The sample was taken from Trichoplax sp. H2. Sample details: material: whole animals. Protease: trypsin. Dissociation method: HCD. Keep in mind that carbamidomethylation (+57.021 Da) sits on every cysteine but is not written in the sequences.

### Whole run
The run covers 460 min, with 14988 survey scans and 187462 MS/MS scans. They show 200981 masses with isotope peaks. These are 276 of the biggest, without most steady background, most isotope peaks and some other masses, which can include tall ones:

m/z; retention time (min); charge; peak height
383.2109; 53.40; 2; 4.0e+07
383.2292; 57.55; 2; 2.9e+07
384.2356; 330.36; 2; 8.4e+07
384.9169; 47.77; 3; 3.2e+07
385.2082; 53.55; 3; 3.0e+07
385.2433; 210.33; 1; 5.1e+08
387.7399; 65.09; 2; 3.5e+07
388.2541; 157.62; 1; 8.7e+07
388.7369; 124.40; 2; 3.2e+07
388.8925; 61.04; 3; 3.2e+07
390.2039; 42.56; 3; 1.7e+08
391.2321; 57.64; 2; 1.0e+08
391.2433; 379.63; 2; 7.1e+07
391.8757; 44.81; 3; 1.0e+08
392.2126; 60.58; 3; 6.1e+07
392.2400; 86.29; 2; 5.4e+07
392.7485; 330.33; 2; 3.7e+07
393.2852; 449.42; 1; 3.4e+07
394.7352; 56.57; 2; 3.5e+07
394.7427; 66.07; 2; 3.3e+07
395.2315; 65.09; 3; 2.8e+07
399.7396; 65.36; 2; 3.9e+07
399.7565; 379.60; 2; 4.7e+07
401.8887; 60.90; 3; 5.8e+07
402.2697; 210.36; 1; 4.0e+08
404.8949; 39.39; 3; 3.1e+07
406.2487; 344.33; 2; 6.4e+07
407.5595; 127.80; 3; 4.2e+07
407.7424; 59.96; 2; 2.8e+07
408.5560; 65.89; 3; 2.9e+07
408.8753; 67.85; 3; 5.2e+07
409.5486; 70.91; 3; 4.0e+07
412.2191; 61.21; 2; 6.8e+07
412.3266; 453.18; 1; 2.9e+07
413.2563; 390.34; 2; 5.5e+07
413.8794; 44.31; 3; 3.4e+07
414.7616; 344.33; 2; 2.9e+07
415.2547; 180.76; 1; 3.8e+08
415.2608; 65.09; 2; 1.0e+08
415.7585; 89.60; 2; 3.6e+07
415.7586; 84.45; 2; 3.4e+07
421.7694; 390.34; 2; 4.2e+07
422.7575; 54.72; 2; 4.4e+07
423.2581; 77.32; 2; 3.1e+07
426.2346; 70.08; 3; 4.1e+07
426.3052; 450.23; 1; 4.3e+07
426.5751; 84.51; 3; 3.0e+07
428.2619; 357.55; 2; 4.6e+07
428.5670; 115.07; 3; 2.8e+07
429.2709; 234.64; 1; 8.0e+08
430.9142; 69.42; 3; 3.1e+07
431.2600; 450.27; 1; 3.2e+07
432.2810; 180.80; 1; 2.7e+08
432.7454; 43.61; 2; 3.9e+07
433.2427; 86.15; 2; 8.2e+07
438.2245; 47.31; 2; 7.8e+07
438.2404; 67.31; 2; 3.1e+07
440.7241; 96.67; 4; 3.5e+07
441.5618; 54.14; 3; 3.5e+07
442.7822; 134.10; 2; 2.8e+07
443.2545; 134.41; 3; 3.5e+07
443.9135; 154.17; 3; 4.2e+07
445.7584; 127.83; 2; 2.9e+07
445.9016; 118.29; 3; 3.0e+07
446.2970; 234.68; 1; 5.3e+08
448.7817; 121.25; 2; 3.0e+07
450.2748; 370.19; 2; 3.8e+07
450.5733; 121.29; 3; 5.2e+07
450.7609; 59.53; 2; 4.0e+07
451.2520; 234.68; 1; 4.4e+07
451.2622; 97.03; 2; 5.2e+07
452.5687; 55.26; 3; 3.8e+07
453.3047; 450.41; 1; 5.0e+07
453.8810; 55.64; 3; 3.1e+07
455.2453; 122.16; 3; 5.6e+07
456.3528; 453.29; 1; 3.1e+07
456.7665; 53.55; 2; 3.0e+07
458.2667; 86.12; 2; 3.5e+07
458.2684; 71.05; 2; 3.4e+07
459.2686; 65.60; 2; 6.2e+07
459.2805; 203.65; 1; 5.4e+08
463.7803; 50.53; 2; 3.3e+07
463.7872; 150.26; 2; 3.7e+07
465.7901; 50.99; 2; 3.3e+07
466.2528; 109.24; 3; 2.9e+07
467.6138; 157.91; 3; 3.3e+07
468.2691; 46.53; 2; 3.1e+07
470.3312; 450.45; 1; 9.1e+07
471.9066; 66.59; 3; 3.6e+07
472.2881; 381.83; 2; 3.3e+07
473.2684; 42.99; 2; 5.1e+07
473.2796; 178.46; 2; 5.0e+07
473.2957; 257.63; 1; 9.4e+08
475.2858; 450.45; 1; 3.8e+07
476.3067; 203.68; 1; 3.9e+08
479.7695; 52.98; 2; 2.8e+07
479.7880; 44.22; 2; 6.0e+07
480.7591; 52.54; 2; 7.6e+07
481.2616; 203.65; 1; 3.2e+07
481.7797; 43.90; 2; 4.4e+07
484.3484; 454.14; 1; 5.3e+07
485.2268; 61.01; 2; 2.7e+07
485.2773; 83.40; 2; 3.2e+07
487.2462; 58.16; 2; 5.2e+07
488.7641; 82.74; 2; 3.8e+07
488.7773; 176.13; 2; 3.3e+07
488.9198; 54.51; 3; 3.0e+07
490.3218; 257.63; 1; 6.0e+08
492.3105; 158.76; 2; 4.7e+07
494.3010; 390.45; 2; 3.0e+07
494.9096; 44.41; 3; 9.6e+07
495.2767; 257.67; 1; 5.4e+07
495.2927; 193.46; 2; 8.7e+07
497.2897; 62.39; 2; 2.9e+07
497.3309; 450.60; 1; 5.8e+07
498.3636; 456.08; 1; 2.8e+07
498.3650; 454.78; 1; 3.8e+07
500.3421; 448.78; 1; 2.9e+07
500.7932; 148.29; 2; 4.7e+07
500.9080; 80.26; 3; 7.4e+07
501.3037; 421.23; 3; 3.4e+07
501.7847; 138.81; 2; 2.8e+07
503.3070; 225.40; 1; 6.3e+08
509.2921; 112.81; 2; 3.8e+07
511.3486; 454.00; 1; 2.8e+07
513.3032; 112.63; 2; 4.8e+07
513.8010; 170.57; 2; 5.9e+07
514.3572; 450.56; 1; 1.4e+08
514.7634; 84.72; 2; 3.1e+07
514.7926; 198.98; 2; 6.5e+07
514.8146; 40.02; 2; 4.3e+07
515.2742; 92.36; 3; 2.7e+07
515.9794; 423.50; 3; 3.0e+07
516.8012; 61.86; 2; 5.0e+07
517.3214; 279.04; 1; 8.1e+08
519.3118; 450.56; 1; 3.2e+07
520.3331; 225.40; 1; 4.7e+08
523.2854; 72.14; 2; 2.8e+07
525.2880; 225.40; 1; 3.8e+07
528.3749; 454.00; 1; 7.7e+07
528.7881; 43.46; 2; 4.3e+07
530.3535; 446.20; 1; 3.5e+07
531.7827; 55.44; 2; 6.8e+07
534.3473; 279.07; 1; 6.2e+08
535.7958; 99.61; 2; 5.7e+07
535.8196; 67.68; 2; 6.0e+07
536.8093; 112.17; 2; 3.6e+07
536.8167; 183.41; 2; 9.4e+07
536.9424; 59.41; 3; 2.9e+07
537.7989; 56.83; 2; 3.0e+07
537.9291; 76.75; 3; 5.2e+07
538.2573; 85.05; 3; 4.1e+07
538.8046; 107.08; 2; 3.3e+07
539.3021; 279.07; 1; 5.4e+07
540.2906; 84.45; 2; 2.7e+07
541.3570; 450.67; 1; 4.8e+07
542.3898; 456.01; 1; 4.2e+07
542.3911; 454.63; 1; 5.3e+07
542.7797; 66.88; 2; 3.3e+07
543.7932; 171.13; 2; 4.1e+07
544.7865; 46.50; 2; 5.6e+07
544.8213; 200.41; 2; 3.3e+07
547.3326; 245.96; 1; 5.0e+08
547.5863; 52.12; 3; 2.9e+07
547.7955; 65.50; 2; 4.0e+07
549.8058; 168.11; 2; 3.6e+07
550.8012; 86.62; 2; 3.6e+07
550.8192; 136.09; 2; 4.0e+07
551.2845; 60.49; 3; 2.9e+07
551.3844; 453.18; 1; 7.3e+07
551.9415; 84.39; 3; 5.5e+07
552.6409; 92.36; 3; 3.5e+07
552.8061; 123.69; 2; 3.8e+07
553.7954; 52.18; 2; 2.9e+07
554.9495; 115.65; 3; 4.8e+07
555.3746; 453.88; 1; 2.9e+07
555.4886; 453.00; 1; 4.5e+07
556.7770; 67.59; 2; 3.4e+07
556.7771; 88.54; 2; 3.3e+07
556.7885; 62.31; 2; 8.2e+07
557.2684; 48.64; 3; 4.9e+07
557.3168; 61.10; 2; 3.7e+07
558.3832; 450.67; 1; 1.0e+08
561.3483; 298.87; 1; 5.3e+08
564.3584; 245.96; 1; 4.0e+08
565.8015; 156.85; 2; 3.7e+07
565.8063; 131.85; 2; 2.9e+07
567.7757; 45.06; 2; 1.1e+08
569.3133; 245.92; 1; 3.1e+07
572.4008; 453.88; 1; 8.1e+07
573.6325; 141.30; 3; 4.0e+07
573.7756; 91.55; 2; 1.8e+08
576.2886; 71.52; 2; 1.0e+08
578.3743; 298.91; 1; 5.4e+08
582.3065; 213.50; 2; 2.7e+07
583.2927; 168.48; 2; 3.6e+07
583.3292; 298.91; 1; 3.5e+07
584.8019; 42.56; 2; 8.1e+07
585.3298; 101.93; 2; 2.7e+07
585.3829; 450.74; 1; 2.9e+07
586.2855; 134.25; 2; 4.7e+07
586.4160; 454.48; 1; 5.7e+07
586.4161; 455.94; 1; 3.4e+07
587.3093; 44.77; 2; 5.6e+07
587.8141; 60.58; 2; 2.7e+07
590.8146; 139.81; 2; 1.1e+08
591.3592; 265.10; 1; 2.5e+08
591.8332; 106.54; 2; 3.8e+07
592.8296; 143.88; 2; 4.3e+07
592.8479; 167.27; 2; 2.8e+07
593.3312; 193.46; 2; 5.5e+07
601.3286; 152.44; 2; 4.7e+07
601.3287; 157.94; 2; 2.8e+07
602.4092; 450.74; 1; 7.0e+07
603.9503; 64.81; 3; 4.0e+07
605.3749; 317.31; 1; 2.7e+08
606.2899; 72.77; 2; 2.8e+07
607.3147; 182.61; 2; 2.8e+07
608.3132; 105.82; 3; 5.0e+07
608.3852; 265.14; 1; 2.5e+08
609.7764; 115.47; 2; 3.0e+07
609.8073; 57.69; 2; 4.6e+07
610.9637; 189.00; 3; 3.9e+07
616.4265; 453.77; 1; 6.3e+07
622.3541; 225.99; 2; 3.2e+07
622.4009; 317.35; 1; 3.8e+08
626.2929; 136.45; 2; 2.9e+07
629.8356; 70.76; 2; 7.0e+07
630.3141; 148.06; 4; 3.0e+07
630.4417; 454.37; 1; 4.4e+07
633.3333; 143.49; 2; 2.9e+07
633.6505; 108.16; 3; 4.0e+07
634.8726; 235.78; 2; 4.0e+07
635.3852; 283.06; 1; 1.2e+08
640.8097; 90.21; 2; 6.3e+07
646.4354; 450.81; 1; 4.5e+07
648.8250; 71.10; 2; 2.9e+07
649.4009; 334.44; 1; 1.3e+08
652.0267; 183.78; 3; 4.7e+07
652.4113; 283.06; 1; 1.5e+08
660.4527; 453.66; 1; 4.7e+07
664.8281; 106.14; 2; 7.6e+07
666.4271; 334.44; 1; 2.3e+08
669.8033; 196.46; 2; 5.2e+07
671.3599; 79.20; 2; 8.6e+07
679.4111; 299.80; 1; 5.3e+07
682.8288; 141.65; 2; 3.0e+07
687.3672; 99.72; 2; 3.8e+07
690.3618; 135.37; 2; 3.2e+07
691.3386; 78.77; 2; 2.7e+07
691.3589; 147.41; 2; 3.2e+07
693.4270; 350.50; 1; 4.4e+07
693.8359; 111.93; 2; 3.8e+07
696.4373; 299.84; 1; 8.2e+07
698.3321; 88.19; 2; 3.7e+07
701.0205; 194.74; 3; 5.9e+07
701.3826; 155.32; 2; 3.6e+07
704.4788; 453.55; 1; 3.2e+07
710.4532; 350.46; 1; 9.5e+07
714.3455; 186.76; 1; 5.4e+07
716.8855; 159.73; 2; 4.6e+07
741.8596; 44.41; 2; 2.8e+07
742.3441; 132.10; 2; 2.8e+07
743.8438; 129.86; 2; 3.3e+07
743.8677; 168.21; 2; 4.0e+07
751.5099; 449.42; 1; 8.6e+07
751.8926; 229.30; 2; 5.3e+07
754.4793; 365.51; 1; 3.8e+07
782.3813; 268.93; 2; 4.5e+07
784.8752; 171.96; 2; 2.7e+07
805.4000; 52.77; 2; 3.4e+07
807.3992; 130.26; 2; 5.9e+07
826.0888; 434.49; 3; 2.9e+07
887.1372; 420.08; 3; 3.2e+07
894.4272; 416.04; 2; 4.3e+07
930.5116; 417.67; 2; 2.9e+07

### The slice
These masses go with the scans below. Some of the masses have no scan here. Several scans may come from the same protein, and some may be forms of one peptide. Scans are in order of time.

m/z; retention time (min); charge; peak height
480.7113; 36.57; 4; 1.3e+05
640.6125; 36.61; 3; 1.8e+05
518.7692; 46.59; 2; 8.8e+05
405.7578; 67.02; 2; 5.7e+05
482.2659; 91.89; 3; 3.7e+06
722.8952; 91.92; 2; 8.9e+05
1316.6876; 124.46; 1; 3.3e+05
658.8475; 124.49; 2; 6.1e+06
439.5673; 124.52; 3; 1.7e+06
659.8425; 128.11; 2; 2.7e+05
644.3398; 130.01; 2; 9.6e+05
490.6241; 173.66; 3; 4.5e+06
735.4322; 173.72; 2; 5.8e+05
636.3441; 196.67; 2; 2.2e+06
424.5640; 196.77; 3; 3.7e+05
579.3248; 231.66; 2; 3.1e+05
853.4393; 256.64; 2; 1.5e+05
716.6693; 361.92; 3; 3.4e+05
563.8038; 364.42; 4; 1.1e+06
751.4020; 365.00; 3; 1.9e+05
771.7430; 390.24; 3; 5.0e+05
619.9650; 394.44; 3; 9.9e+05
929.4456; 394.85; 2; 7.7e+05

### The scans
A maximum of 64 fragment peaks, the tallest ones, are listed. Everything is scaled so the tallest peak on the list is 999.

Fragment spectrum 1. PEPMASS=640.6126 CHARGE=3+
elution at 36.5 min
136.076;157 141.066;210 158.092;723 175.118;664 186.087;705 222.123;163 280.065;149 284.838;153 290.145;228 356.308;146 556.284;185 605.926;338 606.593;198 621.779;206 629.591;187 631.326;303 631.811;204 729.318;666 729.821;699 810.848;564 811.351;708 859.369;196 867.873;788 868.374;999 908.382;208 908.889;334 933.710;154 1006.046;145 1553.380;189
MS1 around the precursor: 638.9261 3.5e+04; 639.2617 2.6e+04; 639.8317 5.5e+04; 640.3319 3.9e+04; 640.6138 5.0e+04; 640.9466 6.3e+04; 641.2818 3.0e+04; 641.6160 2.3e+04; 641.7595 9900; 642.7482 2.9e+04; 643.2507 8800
ID: NANYSQHRDDVSNEDR
Confidence in the match: probable, 90%
Protein: PID domain-containing protein (TRIADDRAFT_57901, B3S225, Trichoplax adhaerens)
Peak assignments:
y14^2 M+1 868.374
y14^2 867.873
a2 158.092
y13^2 M+1 811.351
b2 186.087
y12^2 M+1 729.821
y12^2 729.318
y1 175.118
y13^2 810.848
y2 290.145
y10^2 621.779
y14-NH3^2 859.369
Y immonium 136.076

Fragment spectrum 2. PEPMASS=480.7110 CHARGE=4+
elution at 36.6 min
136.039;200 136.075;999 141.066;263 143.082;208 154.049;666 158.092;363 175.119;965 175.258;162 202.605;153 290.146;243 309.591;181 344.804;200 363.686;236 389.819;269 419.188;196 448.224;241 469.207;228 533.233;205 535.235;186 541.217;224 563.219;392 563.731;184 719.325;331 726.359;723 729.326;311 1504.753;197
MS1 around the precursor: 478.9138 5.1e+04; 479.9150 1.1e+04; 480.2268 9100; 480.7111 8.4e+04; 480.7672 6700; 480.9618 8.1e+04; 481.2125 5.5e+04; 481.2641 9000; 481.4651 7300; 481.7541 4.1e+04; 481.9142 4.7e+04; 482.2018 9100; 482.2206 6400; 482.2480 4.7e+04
Same neutral mass as scan 1, at another charge and at about the same time. The peaks in common include that scan's y1, y2 and y12^2.
ID: NANYSQHRDDVSNEDR
Confidence in the match: probable, 90%
Protein: PID domain-containing protein (TRIADDRAFT_57901, B3S225, Trichoplax adhaerens)
Peak assignments:
Y immonium 136.075
y1 175.119
a2 158.092
y6 719.325
y12^2 729.326
y2 290.146
y4 533.233
y3 419.188

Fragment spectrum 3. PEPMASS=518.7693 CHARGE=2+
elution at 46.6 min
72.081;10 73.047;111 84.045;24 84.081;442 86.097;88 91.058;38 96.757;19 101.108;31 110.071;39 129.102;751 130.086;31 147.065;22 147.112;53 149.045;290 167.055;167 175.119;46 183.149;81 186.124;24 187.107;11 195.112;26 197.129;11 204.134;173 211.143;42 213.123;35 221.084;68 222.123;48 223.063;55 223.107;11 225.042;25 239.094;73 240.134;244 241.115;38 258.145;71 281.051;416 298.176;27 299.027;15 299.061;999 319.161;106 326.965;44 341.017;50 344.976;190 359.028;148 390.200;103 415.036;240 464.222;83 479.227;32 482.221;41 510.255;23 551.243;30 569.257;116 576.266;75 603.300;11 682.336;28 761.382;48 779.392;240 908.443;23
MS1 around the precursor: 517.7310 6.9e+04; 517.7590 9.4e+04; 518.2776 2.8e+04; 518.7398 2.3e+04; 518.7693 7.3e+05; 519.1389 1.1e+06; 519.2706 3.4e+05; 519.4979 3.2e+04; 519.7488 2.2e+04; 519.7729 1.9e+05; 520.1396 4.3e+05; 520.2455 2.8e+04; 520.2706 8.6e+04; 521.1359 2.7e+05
ID: KEIEEFGGK
Confidence in the match: favoured, 65%
Competing matches: anything else (outside chance, 35%)
Protein: Poly [ADP-ribose] polymerase (TRIADDRAFT_52697, B3RJW1, Trichoplax adhaerens), if the peptide is right
Peak assignments:
y1-H2O 129.102
K-NH3 immonium 84.081
b2-H2O 240.134
y7 779.392
y2 204.134
y7^2 390.200
L/I immonium 86.097
b2 258.145
y1 147.112
y7-H2O 761.382
b2-NH3 241.115
y1-NH3 130.086
a1 101.108
E-H2O immonium 84.045
y2-H2O 186.124
prec-NH3^2 510.255
y8 908.443
y2-NH3 187.107

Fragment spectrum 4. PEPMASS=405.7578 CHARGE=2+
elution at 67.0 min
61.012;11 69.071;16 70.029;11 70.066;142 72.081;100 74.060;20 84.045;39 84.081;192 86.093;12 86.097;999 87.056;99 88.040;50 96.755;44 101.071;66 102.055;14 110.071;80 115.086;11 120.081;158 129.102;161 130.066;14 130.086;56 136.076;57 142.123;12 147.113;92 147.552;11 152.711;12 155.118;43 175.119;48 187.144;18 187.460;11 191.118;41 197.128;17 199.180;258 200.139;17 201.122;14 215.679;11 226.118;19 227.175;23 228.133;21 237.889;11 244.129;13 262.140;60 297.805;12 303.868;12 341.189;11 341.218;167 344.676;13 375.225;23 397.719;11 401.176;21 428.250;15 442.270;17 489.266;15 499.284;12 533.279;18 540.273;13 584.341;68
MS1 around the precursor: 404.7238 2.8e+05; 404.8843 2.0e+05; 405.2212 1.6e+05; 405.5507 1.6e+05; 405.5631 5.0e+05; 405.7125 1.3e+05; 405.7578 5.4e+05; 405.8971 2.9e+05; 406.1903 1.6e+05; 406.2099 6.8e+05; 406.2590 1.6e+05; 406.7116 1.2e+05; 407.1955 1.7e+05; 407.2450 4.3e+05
ID: IIAATPPK
Confidence in the match: probable, 90%
Protein: PID domain-containing protein (TRIADDRAFT_57901, B3S225, Trichoplax adhaerens)
Peak assignments:
L/I immonium 86.097
a2 199.180
K-NH3 immonium 84.081
y3 341.218
y1-H2O 129.102
P immonium 70.066
y1 147.113
y6 584.341
y1-NH3 130.086
b2 227.175
T immonium 74.060
int(AAT-H2O) 226.118
y4 442.270
int(AAT) 244.129

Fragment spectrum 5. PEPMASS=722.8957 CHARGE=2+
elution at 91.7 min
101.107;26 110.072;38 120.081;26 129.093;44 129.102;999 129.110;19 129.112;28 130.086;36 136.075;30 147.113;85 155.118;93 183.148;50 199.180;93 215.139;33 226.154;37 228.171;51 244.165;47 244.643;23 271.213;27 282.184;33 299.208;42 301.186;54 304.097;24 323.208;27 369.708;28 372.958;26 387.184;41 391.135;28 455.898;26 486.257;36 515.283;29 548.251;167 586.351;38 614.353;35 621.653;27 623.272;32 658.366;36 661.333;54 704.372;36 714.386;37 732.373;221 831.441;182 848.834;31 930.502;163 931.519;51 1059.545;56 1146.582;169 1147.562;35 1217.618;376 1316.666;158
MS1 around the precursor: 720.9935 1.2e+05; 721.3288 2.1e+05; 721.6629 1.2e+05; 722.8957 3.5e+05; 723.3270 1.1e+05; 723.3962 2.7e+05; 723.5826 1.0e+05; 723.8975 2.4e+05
ID: KVASEVVAISCGPK
Confidence in the match: secure, 99%
Protein: Electron transfer flavoprotein subunit beta (TRIADDRAFT_37485, B3RU85, Trichoplax adhaerens)
Peak assignments:
y1-H2O 129.102
y12 1217.618
y7 732.373
y8 831.441
y11 1146.582
y5 548.251
y9 930.502
y1 147.113
y10 1059.545
y6 661.333
y3 301.186
b2 228.171
y2 244.165
b3 299.208
int(VASE) 387.184
y2-H2O 226.154
prec-NH3^2 714.386
y1-NH3 130.086
b6 614.353
b3-NH3 282.184
b5 515.283
a3 271.213
a1 101.107

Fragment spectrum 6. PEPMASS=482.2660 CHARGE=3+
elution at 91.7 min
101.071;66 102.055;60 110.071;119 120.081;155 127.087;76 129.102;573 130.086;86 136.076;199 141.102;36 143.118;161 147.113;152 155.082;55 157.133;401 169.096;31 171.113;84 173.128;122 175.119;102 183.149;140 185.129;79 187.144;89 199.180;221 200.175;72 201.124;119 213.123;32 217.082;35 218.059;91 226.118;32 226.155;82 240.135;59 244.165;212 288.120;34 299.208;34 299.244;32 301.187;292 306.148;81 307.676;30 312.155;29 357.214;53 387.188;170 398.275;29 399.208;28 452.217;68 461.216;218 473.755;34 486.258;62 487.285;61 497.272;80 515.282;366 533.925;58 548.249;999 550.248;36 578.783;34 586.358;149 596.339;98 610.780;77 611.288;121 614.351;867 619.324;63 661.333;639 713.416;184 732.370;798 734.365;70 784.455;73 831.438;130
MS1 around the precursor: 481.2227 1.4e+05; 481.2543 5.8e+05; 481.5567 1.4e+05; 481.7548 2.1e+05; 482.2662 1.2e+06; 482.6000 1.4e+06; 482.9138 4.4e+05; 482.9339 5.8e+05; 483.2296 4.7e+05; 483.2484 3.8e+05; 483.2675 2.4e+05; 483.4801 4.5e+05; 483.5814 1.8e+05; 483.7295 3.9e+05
The same neutral mass as scan 5, at another charge and at about the same time. The peaks in common include that scan's b6, y1, y2, y3, y5, y6, y7 and y8.
ID: KVASEVVAISCGPK
Confidence in the match: secure, 99%
Protein: Electron transfer flavoprotein subunit beta (TRIADDRAFT_37485, B3RU85, Trichoplax adhaerens)
Peak assignments:
y5 548.249
b6 614.351
y7 732.370
y6 661.333
y1-H2O 129.102
int(AI-CO) 157.133
b5 515.282
y3 301.187
y4 461.216
y2 244.165
b7 713.416
int(VASE) 387.188
int(VA-CO) 143.118
y1 147.113
a6 586.358
y8 831.438
int(IS-CO) 173.128
int(IS) 201.124
b6-H2O 596.339
int(CG) 218.059
y1-NH3 130.086
int(VA) 171.113
y2-H2O 226.155
b5-H2O 497.272
int(AI) 185.129
int(GP-CO) 127.087
b8 784.455
a2 200.175
a5 487.285
E immonium 102.055
int(GP) 155.082
b7^2 357.214
b3-H2O^2 141.102
int(SE) 217.082
b3 299.208
int(ASE) 288.120
b6^2 307.676

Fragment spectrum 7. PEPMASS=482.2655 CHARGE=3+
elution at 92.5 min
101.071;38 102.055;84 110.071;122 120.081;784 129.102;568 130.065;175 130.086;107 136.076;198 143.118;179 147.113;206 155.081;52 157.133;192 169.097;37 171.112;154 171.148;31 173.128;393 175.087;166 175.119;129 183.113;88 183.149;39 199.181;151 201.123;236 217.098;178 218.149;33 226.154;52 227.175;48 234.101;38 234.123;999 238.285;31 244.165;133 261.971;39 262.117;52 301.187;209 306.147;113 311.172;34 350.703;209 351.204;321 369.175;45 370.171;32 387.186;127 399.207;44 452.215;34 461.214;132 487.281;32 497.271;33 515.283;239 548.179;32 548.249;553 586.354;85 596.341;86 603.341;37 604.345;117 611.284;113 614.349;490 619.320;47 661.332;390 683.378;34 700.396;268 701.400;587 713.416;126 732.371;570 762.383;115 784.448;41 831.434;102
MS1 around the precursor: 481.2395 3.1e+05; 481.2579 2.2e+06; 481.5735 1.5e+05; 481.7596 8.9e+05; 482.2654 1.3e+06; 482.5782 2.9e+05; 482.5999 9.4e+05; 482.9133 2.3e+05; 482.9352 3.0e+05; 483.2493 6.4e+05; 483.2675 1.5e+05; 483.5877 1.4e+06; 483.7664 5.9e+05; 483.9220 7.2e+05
Same precursor as scan 6. Recurring here: scan 6's y1, y2, y3, y4, y5, y6, y7 and y8.
ID: KVASEVVAISCGPK
Confidence in the match: secure, 99%
Protein: Electron transfer flavoprotein subunit beta (TRIADDRAFT_37485, B3RU85, Trichoplax adhaerens)
Peak assignments:
y7 732.371
y1-H2O 129.102
y5 548.249
b6 614.349
y6 661.332
b5 515.283
y3 301.187
y1 147.113
y2 244.165
y4 461.214
int(VASE) 387.186
b7 713.416
y1-NH3 130.086
y8 831.434
b6-H2O 596.341
a6 586.354
E immonium 102.055
y2-H2O 226.154
b8 784.448
b5-H2O 497.271

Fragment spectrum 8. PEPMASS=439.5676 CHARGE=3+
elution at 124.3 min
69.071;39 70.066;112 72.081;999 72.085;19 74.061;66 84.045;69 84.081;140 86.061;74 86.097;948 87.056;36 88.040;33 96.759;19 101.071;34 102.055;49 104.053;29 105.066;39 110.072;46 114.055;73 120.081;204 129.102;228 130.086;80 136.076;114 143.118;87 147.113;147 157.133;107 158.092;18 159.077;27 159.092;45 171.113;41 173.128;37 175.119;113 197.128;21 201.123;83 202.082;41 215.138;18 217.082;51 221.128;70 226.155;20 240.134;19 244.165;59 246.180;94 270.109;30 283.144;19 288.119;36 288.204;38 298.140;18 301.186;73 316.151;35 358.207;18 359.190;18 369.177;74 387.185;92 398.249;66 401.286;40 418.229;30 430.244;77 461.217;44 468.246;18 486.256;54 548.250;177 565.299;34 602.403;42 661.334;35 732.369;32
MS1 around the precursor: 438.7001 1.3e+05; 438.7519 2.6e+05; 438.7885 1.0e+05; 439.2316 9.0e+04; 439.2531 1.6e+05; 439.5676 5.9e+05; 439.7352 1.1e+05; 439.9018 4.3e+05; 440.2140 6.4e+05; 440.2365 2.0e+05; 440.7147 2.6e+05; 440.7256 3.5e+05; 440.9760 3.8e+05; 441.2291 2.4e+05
Against scan 7, the neutral mass is about 128.09 Da lighter. Shared peaks include scan 7's y1, y2, y3, y4, y5, y6 and y7. Shifted by that mass: scan 7's b5 to 387.185 (b4 here), b6 to 486.256 (b5 here).
ID: VASEVVAISCGPK
Confidence in the match: secure, 99%
Protein: Electron transfer flavoprotein subunit beta (TRIADDRAFT_37485, B3RU85, Trichoplax adhaerens)
Peak assignments:
V immonium 72.081
L/I immonium 86.097
y1-H2O 129.102
y5 548.250
y1 147.113
K-NH3 immonium 84.081
P immonium 70.066
b4 387.185
a2 143.118
int(IS) 201.123
y1-NH3 130.086
b4-H2O 369.177
y3 301.186
E-H2O immonium 84.045
y1^2 74.061
y2 244.165
b5 486.256
int(SE) 217.082
E immonium 102.055
y4 461.217
b2 171.113
int(IS-CO) 173.128
int(ASE) 288.119
int(SEV) 316.151
y6 661.334
y7 732.369
int(ASE-H2O) 270.109
int(AS) 159.077
y2-H2O 226.155
b3-H2O 240.134
int(SEV-H2O) 298.140
b5-H2O 468.246
a4 359.190

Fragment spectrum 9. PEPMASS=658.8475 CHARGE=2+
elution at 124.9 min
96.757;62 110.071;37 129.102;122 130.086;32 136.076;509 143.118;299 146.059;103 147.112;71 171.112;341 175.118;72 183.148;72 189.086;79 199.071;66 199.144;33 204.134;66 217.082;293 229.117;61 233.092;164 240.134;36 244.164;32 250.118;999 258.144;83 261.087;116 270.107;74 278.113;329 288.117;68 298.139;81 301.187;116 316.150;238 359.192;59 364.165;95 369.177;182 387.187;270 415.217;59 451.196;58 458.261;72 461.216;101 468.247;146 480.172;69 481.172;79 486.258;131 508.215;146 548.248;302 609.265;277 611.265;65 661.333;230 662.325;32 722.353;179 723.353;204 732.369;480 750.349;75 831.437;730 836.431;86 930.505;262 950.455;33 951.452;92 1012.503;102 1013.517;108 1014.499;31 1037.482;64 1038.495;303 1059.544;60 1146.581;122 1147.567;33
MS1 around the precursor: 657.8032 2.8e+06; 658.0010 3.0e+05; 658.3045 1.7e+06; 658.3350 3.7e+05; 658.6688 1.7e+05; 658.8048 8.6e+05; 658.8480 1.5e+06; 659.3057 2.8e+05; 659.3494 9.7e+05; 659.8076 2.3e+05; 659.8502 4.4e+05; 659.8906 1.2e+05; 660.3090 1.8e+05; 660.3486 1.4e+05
The same neutral mass as scan 8, at another charge. Recurring here: that scan's b5, y1, y2, y3, y4, y5, y6 and y7.
ID: VASEVVAISCGPK
Confidence in the match: secure, 99%
Protein: Electron transfer flavoprotein subunit beta (TRIADDRAFT_37485, B3RU85, Trichoplax adhaerens)
Peak assignments:
y8 831.437
y7 732.369
b2 171.112
y5 548.248
a2 143.118
int(SE) 217.082
b4 387.187
y9 930.505
int(SEV) 316.150
y6 661.333
b4-H2O 369.177
b5-H2O 468.247
b5 486.258
y1-H2O 129.102
y11 1146.581
y3 301.187
y4 461.216
b3 258.144
int(SEV-H2O) 298.139
int(SE-CO) 189.086
int(ASE-H2O) 270.107
a5 458.261
y1 147.112
int(ASE) 288.117
int(SE-H2O) 199.071
int(EV) 229.117
y10 1059.544
int(SEVV) 415.217
a4 359.192
b3-H2O 240.134
int(VV) 199.144
y1-NH3 130.086
y2 244.164
Looks chimeric with: NYSDIITGSCGK, 2+, precursor 657.80. Ions: y2 204.134, b2 278.113, y3 364.165, y4 451.196, b4 480.172, y5 508.215, y6 609.265, y7 722.353, y9 950.455

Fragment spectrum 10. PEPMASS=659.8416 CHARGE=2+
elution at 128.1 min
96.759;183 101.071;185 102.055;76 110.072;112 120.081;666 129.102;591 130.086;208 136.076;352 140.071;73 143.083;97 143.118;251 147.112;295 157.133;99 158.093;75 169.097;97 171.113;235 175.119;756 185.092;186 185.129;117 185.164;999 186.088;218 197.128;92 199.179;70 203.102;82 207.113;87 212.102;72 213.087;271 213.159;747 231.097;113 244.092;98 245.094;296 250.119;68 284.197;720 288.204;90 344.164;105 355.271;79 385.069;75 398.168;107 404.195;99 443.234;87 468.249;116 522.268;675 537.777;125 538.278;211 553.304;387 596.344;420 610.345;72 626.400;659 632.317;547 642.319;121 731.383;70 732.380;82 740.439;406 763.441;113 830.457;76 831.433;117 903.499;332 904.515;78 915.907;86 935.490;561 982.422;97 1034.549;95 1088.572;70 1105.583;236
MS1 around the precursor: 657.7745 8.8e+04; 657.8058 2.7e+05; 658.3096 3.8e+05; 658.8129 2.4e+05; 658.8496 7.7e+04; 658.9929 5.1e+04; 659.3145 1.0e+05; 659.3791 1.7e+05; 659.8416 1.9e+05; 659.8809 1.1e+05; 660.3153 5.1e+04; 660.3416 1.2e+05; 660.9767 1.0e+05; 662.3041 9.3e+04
ID: ETANYNPQLLR
Confidence in the match: secure, 99%
Protein: C2H2-type domain-containing protein (TRIADDRAFT_57313, B3RZ36, Trichoplax adhaerens)
Peak assignments:
y1 175.119
y5 626.400
y6 740.439
Y immonium 136.076
y7 903.499
b2-H2O 213.087
Q immonium 101.071
b2 231.097
b4-H2O 398.168
y2 288.204
a2 203.102
a1 102.055
y1-NH3 158.093
y9 1088.572
Looks chimeric with: VIAVGDKIPSYR, 2+, precursor 659.38. Ions: b2 213.159, b3 284.197, y4 522.268, y6 763.441, y8 935.490

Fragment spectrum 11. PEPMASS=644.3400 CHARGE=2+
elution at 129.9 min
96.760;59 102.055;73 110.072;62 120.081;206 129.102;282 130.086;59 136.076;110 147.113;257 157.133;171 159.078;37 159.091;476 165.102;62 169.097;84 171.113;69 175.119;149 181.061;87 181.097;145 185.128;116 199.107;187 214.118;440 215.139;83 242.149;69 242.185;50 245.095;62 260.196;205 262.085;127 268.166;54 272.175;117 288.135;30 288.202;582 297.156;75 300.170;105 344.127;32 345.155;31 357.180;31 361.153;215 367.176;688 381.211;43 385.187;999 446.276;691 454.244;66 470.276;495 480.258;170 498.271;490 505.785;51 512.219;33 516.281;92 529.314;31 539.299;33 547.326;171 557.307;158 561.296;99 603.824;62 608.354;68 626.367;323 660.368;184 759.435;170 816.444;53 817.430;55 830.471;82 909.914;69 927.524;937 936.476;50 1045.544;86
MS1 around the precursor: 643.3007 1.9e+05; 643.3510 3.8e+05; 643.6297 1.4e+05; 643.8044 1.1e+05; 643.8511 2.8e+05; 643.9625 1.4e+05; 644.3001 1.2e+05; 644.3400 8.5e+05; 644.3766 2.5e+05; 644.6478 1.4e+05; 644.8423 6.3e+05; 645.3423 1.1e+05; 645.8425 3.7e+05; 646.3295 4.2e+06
ID: VNM[Oxidation]PAVVSADLR
Confidence in the match: secure, 99%
Protein: Electron transfer flavoprotein subunit beta (TRIADDRAFT_37485, B3RU85, Trichoplax adhaerens)
Peak assignments:
y9 927.524
y2 288.202
b2 214.118
b3 361.153
y6 660.368
y7 759.435
y1 175.119
y5 561.296
y8 830.471
b3-CH4SO 297.156
int(PAV) 268.166
b10-CH4SO 936.476
b5-NH3 512.219
b3-NH3 344.127

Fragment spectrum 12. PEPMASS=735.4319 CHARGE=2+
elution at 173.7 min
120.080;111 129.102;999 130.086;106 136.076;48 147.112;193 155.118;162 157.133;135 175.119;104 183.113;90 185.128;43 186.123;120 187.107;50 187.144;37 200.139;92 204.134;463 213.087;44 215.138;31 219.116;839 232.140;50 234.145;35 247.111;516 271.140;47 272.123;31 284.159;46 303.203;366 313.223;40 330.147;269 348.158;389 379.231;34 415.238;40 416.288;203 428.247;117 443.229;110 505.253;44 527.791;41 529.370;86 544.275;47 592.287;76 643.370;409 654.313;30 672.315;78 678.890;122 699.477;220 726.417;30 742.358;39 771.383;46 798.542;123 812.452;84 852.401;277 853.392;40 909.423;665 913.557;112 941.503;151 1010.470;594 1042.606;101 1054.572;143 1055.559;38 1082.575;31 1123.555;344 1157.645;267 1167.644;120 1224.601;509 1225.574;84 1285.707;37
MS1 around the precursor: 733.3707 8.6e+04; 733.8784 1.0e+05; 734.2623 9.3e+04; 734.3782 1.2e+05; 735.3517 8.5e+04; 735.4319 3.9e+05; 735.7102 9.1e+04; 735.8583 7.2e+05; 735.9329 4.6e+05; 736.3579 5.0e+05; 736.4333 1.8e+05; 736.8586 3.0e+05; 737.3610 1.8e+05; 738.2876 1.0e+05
ID: LAKDEDVGLIIVGK
Confidence in the match: secure, 99%
Protein: Electron transfer flavoprotein subunit beta (TRIADDRAFT_37485, B3RU85, Trichoplax adhaerens)
Peak assignments:
y1-H2O 129.102
y2 204.134
y12^2 643.370
y3 303.203
y11 1157.645
y7 699.477
y4 416.288
y1 147.112
b9 941.503
b10 1054.572
a2 157.133
y8 798.542
y13^2 678.890
b11 1167.644
y2-H2O 186.123
b4 428.247
y9 913.557
y1-NH3 130.086
y10 1042.606
y5 529.370
b6 672.315
y2-NH3 187.107
b7 771.383
b2 185.128
b10^2 527.791
b3 313.223
int(DVG) 272.123
b6-H2O 654.313
prec-H2O^2 726.417
Looks chimeric with: M[Oxidation]VTLTGPYSCIGR, 2+, precursor 735.86. Ions: y1 175.119, y2 232.140, b2 247.111, b3 348.158, y4 505.253, y5 592.287, y7 852.401, y8 909.423, y9 1010.470, y10 1123.555, y11 1224.601

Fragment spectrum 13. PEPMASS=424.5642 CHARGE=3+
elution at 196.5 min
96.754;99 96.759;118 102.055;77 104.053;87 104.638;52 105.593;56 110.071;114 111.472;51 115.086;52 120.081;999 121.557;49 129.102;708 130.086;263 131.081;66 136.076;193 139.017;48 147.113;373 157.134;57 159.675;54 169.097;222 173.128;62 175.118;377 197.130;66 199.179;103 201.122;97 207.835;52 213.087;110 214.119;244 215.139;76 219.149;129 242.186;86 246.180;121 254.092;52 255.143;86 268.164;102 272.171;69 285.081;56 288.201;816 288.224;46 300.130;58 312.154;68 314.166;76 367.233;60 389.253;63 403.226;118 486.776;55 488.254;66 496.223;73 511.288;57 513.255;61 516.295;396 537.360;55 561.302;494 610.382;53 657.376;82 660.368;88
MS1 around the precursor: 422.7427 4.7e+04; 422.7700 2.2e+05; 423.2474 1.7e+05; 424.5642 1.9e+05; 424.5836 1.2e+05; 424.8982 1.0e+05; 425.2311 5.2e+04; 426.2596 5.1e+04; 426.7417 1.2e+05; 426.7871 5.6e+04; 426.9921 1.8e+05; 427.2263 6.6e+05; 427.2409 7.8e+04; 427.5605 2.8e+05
Relative to scan 11, this peptide measures about 15.99 Da lighter. Shared peaks include that scan's b2, y1, y2, y5 and y6.
ID: VNMPAVVSADLR
Confidence in the match: secure, 99%
Protein: Electron transfer flavoprotein subunit beta (TRIADDRAFT_37485, B3RU85, Trichoplax adhaerens)
Peak assignments:
y2 288.201
y5 561.302
y1 175.118
b2 214.119
y3 403.226
int(PAV) 268.164
y6 660.368
M immonium 104.053
b5-NH3 496.223
b5 513.255
int(PAVV) 367.233

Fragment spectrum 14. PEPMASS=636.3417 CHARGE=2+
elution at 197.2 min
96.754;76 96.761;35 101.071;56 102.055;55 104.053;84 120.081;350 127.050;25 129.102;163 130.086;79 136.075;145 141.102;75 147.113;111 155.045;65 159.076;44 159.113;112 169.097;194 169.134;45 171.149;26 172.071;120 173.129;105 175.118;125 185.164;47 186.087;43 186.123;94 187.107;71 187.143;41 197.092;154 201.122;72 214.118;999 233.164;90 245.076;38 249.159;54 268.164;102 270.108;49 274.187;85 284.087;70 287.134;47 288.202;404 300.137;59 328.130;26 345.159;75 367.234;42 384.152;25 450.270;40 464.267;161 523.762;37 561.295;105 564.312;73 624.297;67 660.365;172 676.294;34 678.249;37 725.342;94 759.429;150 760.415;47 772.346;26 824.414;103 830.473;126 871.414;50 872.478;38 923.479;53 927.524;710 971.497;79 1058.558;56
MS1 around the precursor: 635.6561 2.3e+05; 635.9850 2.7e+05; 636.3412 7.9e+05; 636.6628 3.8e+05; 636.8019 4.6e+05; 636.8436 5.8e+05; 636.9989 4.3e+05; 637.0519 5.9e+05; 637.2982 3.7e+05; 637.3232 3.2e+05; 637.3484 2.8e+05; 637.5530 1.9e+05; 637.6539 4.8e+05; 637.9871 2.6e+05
Same neutral mass as scan 13, at another charge. Recurring here: scan 13's b2, y1, y2, y5 and y6.
ID: VNMPAVVSADLR
Confidence in the match: secure, 99%
Protein: Electron transfer flavoprotein subunit beta (TRIADDRAFT_37485, B3RU85, Trichoplax adhaerens)
Peak assignments:
b2 214.118
y9 927.524
y2 288.202
int(PA) 169.097
y6 660.365
y9^2 464.267
b2-NH3 197.092
y7 759.429
y8 830.473
y1 175.118
int(VS-CO) 159.113
y5 561.295
int(PAV) 268.164
a2 186.123
M immonium 104.053
int(PA-CO) 141.102
b3 345.159
int(VS) 187.107
int(MPA) 300.137
y10 1058.558
int(SA) 159.076
int(PAVV) 367.234
b3-NH3 328.130

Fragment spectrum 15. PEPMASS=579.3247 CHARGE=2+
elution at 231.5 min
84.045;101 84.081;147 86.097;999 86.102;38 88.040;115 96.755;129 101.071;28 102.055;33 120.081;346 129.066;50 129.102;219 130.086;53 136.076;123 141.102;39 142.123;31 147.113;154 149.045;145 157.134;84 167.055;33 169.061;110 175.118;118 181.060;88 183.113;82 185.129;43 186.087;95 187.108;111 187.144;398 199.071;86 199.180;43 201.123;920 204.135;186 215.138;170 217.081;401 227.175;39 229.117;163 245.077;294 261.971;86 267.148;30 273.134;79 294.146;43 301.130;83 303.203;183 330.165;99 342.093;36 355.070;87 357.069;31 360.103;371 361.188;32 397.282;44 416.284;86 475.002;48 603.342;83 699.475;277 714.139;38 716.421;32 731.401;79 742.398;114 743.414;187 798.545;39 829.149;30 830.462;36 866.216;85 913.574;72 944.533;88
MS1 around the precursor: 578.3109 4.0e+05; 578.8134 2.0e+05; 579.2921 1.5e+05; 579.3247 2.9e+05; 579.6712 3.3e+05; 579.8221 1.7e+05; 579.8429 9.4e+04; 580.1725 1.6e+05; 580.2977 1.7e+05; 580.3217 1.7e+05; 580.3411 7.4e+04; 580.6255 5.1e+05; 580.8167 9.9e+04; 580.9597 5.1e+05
Compared with scan 12, this peptide measures about 312.21 Da lighter. Shared peaks include scan 12's y1, y2, y3, y4, y7, y8 and y9. Shifted by that mass: scan 12's b6 to 360.103 (b3 here).
ID: DEDVGLIIVGK
Confidence in the match: secure, 99%
Protein: Electron transfer flavoprotein subunit beta (TRIADDRAFT_37485, B3RU85, Trichoplax adhaerens)
Peak assignments:
L/I immonium 86.097
a2 217.081
b3 360.103
b2 245.077
y7 699.475
y1-H2O 129.102
y2 204.135
y3 303.203
y1 147.113
K-NH3 immonium 84.081
a1 88.040
y2-NH3 187.108
E-H2O immonium 84.045
y4 416.284
y9 913.574
y1-NH3 130.086
int(GLII) 397.282
y8 798.545
b3-H2O 342.093
E immonium 102.055

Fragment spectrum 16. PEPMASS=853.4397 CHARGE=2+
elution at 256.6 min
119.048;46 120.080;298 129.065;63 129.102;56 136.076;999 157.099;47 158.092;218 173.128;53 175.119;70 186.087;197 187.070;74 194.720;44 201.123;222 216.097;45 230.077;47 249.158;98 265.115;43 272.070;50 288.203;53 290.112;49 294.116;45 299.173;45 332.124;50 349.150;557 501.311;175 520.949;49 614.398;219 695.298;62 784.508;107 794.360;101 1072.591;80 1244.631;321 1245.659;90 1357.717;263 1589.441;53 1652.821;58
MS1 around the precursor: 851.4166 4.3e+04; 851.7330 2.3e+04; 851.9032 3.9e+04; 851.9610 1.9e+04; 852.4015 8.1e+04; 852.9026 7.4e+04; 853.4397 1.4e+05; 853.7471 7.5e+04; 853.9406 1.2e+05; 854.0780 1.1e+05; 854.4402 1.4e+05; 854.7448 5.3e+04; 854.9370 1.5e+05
ID: NAYLGDCQGIINVLR
Confidence in the match: secure, 99%
Protein: aldehyde dehydrogenase (NAD(+)) (TRIADDRAFT_37388, B3RSN0, Trichoplax adhaerens)
Peak assignments:
Y immonium 136.076
b3 349.150
y11 1244.631
y12 1357.717
y5 614.398
a2 158.092
b2 186.087
y4 501.311
y7 784.508
y9 1072.591
y1 175.119
y2 288.203
b3-NH3 332.124
int(QGI) 299.173

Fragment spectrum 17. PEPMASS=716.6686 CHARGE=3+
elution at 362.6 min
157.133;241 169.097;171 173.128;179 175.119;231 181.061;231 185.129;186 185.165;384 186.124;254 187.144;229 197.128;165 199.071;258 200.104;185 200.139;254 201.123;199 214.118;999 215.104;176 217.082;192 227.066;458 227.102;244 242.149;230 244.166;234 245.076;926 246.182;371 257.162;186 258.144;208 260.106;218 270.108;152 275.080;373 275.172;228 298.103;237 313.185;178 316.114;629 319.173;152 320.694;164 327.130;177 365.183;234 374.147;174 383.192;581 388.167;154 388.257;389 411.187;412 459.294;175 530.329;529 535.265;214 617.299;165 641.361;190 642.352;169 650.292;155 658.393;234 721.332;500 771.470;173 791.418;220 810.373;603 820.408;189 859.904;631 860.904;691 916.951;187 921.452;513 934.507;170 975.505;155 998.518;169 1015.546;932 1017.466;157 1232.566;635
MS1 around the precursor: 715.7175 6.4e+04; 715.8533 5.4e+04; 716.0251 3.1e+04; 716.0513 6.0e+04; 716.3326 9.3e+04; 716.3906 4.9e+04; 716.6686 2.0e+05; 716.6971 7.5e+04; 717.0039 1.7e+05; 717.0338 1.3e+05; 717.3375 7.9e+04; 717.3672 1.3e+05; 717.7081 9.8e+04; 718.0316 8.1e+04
ID: no reliable match

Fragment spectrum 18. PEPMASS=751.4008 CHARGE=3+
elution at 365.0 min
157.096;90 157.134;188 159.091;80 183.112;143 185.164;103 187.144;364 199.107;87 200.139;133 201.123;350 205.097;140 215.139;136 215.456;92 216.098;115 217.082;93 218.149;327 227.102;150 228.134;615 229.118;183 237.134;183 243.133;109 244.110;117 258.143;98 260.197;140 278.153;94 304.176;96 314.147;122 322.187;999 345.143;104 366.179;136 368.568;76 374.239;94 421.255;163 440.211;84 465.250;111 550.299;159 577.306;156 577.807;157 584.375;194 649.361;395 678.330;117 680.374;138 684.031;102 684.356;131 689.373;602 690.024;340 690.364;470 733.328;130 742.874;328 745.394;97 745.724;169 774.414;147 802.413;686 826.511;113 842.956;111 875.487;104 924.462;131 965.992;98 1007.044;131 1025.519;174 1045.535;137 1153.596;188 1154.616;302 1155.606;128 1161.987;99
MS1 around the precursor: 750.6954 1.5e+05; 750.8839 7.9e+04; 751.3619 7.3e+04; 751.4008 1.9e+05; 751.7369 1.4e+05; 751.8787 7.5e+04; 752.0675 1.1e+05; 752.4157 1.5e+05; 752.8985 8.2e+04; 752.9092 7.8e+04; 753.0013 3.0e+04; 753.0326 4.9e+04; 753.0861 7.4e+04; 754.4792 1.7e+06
ID: AIHVEVPEPESHTLEPLGVAK
Confidence in the match: probable, 90%
Protein: Electron transfer flavoprotein subunit beta (TRIADDRAFT_37485, B3RU85, Trichoplax adhaerens)
Peak assignments:
b3 322.187
y15^2 802.413
int(GVA) 228.134
y13^2 689.373
y19^3 M+1 690.364
b6 649.361
int(TL-CO) 187.144
y2-NH3 201.123
y19^3 690.024
y2 218.149
y6 584.375
a2 157.134
int(VE) 229.118
int(HV) 237.134
y19-H2O^2 1025.519
prec-NH3^3 745.724
b4 421.255
b5 550.299
int(PE) 227.102
y13-H2O^2 680.374
int(TL) 215.139
int(HVE) 366.179
y2-H2O 200.139
y8 826.511
y16-H2O^2 842.956
int(LE) 243.133
y18^2 965.992
prec-H2O^3 745.394
b3-H2O 304.176
y4 374.239
int(ES) 217.082
int(GV) 157.096
int(PE-CO) 199.107

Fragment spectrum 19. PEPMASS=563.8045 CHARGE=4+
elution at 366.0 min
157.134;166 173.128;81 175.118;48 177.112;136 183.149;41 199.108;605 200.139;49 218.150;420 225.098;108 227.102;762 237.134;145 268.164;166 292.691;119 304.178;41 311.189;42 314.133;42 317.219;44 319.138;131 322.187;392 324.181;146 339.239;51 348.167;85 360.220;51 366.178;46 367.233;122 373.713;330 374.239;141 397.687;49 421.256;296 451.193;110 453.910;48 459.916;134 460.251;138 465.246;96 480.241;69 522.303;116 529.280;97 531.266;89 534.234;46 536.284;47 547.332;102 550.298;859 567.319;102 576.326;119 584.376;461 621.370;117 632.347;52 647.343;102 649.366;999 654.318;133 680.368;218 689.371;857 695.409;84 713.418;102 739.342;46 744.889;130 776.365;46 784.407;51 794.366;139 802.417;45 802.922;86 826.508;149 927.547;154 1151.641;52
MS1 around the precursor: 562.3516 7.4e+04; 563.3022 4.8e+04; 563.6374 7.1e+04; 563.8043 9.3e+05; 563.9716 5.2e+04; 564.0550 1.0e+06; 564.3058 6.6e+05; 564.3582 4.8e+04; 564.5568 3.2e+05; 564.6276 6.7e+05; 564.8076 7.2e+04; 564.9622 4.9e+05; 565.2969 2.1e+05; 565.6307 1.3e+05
The same neutral mass as scan 18, at another charge. The peaks in common include scan 18's b5, b6, y2, y4, y6, y8, y13^2 and y15^2.
ID: AIHVEVPEPESHTLEPLGVAK
Confidence in the match: secure, 99%
Protein: Electron transfer flavoprotein subunit beta (TRIADDRAFT_37485, B3RU85, Trichoplax adhaerens)
Peak assignments:
b6 649.366
b5 550.298
y13^2 689.371
int(PE) 227.102
int(PE-CO) 199.108
y6 584.376
y2 218.150
b3 322.187
b7^2 373.713
b4 421.256
y13-H2O^2 680.368
a2 157.134
int(PLG) 268.164
y9 927.547
y8 826.508
int(HV) 237.134
y4 374.239
y13^3 M+1 460.251
y13^3 459.916
b12-H2O^2 654.318
y14-H2O^2 744.889
int(PLGV) 367.233
y6^2 292.691
y11^2 576.326
a6 621.370
a5 522.303
int(PESH) 451.193
int(SH) 225.098
y11-H2O^2 567.319
y7 713.418
int(HVEV) 465.246
int(HVE-H2O) 348.167
y7-H2O 695.409
y11 1151.641
y2-H2O 200.139
int(HVE) 366.178
y15^2 802.417
y3 317.219
int(PES) 314.133
b3-H2O 304.178

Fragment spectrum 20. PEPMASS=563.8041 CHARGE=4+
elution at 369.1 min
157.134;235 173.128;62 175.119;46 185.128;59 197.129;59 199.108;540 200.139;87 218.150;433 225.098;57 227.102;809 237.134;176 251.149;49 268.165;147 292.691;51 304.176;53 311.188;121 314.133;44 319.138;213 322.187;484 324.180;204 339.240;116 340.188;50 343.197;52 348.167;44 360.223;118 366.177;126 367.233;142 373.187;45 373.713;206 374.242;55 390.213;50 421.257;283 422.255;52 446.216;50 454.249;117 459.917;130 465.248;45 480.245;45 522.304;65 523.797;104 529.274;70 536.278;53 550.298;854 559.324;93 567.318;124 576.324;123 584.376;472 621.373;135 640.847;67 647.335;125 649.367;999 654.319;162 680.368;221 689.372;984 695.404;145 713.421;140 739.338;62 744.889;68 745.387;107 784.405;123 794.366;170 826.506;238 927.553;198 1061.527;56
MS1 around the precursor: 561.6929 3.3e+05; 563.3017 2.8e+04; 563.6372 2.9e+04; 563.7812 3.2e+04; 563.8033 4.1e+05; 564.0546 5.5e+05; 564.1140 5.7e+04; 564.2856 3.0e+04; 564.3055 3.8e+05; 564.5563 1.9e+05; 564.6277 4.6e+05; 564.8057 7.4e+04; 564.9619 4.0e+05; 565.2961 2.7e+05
Same precursor as scan 19, but 3 min later. Recurring here: scan 19's y6, y6^2, y7, y8, y9, y11^2, y13^2 and y13^3.
ID: AIHVEVPEPESHTLEPLGVAK
Confidence in the match: secure, 99%
Protein: Electron transfer flavoprotein subunit beta (TRIADDRAFT_37485, B3RU85, Trichoplax adhaerens)
Peak assignments:
b6 649.367
y13^2 689.372
b5 550.298
int(PE) 227.102
int(PE-CO) 199.108
b3 322.187
y6 584.376
y2 218.150
b4 421.257
y8 826.506
a2 157.134
y13-H2O^2 680.368
b7^2 373.713
y9 927.553
int(HV) 237.134
b12-H2O^2 654.319
int(PLG) 268.165
y7-H2O 695.404
int(PLGV) 367.233
y7 713.421
a6 621.373
y13^3 459.917
int(HVE) 366.177
y11-H2O^2 567.318
y11^2 576.324
y14-NH3^2 745.387
y10-H2O^2 523.797
y2-H2O 200.139
y14-H2O^2 744.889
y12^2 640.847
a5 522.304
b2 185.128
int(VP) 197.129
int(SH) 225.098
y4 374.242
b3-H2O 304.176
y6^2 292.691
int(LEP) 340.188
int(IH) 251.149
int(HVEV) 465.248
int(PES) 314.133
int(HVE-H2O) 348.167

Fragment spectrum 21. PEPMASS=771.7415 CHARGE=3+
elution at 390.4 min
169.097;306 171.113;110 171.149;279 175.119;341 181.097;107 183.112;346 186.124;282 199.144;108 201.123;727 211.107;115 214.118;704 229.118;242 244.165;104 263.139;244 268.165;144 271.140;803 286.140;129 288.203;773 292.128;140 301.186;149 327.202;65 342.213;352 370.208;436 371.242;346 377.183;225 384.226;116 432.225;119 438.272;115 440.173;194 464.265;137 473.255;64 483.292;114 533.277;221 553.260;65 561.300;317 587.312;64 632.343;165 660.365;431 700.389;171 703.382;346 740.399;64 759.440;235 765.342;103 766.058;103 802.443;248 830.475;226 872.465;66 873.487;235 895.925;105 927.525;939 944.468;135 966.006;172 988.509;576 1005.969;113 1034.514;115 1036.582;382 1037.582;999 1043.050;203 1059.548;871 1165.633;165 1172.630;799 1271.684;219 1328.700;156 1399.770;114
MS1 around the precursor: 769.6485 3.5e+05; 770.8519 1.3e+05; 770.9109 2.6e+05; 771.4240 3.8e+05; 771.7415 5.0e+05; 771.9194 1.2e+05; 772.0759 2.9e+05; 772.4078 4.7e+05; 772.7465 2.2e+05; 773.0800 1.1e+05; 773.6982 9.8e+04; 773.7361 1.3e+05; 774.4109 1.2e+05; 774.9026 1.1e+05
Relative to scan 13, this peptide measures about 1041.53 Da heavier. The peaks in common include that scan's y1, y2, y5 and y6.
ID: EVDGGLETIKVNMPAVVSADLR
Confidence in the match: secure, 99%
Protein: Electron transfer flavoprotein subunit beta (TRIADDRAFT_37485, B3RU85, Trichoplax adhaerens)
Peak assignments:
y9 927.525
y2 288.203
a2 201.123
y6 660.365
int(KVN) 342.213
y1 175.119
y5 561.300
b2 229.118
y7 759.440
y8 830.475
y12 1271.684
y20^2 1043.050
b5-H2O 440.173
y13^2 700.389
int(PAV) 268.165
y9^2 464.265
b2-H2O 211.107
y13 1399.770
prec-NH3^3 766.058
b6-H2O 553.260
int(KVNM) 473.255

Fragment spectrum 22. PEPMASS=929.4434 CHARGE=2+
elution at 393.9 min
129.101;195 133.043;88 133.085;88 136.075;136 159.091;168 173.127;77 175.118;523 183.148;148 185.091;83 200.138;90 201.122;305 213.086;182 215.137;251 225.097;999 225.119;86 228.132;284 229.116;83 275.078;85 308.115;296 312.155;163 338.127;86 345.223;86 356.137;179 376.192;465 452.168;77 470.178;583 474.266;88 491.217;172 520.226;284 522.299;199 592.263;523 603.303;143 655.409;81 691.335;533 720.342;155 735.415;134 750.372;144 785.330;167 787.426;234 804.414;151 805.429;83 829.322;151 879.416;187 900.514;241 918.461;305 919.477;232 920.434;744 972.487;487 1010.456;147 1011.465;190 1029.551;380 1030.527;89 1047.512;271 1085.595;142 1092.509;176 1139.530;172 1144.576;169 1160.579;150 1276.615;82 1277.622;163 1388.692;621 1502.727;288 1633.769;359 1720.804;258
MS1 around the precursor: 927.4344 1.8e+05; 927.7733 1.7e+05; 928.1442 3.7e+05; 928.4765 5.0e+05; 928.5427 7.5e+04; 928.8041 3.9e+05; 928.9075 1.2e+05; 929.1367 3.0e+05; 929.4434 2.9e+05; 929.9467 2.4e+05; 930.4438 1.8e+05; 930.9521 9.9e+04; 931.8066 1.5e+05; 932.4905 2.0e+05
ID: HSMNPFDEIAIEEAVR
Confidence in the match: secure, 99%
Protein: Electron transfer flavoprotein subunit beta (TRIADDRAFT_37485, B3RU85, Trichoplax adhaerens)
Peak assignments:
b2 225.097
prec-H2O^2 920.434
y12 1388.692
b4 470.178
y1 175.118
y9 1029.551
y14 1633.769
y13 1502.727
y15 1720.804
y8 900.514
y7 787.426
b3 356.137
y10 1144.576
b7 829.322
y5 603.303
y4 474.266
b3-H2O 338.127
y3 345.223
b4-H2O 452.168

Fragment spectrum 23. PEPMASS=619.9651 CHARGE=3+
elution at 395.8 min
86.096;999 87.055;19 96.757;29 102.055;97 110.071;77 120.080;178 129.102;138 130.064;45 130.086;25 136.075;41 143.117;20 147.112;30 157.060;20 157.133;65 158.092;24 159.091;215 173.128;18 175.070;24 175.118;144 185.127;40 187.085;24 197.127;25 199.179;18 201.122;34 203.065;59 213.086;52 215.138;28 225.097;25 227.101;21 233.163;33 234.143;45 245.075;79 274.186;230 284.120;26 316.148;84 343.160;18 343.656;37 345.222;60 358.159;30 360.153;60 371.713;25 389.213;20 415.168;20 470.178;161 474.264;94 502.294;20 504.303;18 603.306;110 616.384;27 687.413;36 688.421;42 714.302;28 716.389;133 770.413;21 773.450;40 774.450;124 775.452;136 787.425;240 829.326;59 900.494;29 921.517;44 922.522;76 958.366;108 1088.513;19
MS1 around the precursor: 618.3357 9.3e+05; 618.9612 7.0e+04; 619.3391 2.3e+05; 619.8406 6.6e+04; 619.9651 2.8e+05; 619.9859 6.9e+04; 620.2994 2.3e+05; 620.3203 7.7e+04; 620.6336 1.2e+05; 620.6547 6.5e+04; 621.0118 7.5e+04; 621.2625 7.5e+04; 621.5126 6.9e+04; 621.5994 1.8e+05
Same neutral mass as scan 22, at another charge, but 2 min later. Shared peaks include that scan's b2, b4, b7, y1, y3, y4, y5 and y7.
ID: HSMNPFDEIAIEEAVR
Confidence in the match: secure, 99%
Protein: Electron transfer flavoprotein subunit beta (TRIADDRAFT_37485, B3RU85, Trichoplax adhaerens)
Peak assignments:
L/I immonium 86.096
y7 787.425
y2 274.186
F immonium 120.080
b4 470.178
y1 175.118
y6 716.389
y5 603.306
b8 958.366
E immonium 102.055
y4 474.264
int(DE) 245.075
H immonium 110.071
int(IA-CO) 157.133
y3 345.222
int(PFD) 360.153
b7 829.326
int(IA) 185.127
int(DEI) 358.159
b6 714.302
b5^2 284.120
b2 225.097
y1-NH3 158.092
b7^2 415.168
N immonium 87.055

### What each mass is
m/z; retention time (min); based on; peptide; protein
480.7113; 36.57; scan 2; NANYSQHRDDVSNEDR; PID domain-containing protein (B3S225)
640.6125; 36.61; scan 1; NANYSQHRDDVSNEDR; PID domain-containing protein (B3S225)
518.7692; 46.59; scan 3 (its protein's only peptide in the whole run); KEIEEFGGK (uncertain); Poly [ADP-ribose] polymerase (B3RJW1), if the peptide is right (rests on one peptide)
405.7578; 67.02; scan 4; IIAATPPK; PID domain-containing protein (B3S225)
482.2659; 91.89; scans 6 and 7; KVASEVVAISCGPK; Electron transfer flavoprotein subunit beta (B3RU85)
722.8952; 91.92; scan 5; KVASEVVAISCGPK; Electron transfer flavoprotein subunit beta (B3RU85)
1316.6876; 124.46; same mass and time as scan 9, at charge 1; VASEVVAISCGPK; Electron transfer flavoprotein subunit beta (B3RU85)
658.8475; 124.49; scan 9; VASEVVAISCGPK; Electron transfer flavoprotein subunit beta (B3RU85)
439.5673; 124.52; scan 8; VASEVVAISCGPK; Electron transfer flavoprotein subunit beta (B3RU85)
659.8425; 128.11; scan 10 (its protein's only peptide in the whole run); ETANYNPQLLR; C2H2-type domain-containing protein (B3RZ36) (rests on one peptide)
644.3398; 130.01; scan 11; VNM[Oxidation]PAVVSADLR; Electron transfer flavoprotein subunit beta (B3RU85)
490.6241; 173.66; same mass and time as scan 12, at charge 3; LAKDEDVGLIIVGK; Electron transfer flavoprotein subunit beta (B3RU85)
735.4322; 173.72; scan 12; LAKDEDVGLIIVGK; Electron transfer flavoprotein subunit beta (B3RU85)
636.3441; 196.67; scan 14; VNMPAVVSADLR; Electron transfer flavoprotein subunit beta (B3RU85)
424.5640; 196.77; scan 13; VNMPAVVSADLR; Electron transfer flavoprotein subunit beta (B3RU85)
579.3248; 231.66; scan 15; DEDVGLIIVGK; Electron transfer flavoprotein subunit beta (B3RU85)
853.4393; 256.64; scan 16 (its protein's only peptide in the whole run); NAYLGDCQGIINVLR; aldehyde dehydrogenase (NAD(+)) (B3RSN0) (rests on one peptide)
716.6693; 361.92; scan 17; unknown; -
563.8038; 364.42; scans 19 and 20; AIHVEVPEPESHTLEPLGVAK; Electron transfer flavoprotein subunit beta (B3RU85)
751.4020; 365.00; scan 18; AIHVEVPEPESHTLEPLGVAK; Electron transfer flavoprotein subunit beta (B3RU85)
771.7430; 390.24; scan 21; EVDGGLETIKVNMPAVVSADLR; Electron transfer flavoprotein subunit beta (B3RU85)
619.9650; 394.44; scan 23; HSMNPFDEIAIEEAVR; Electron transfer flavoprotein subunit beta (B3RU85)
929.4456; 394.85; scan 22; HSMNPFDEIAIEEAVR; Electron transfer flavoprotein subunit beta (B3RU85)

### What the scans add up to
- Scans 1, 2 and 4: 2 peptides of PID domain-containing protein (TRIADDRAFT_57901, B3S225, Trichoplax adhaerens). These scans cover residues 17-32 and 221-228 of its 302 residues.
- Scans 5, 6, 7, 8, 9, 11, 12, 13, 14, 15, 18, 19, 20, 21, 22 and 23: 8 peptides of Electron transfer flavoprotein subunit beta (TRIADDRAFT_37485, B3RU85, Trichoplax adhaerens). These scans cover residues 35-50, 55-68, 85-105, 110-123 and 164-185 of its 254 residues.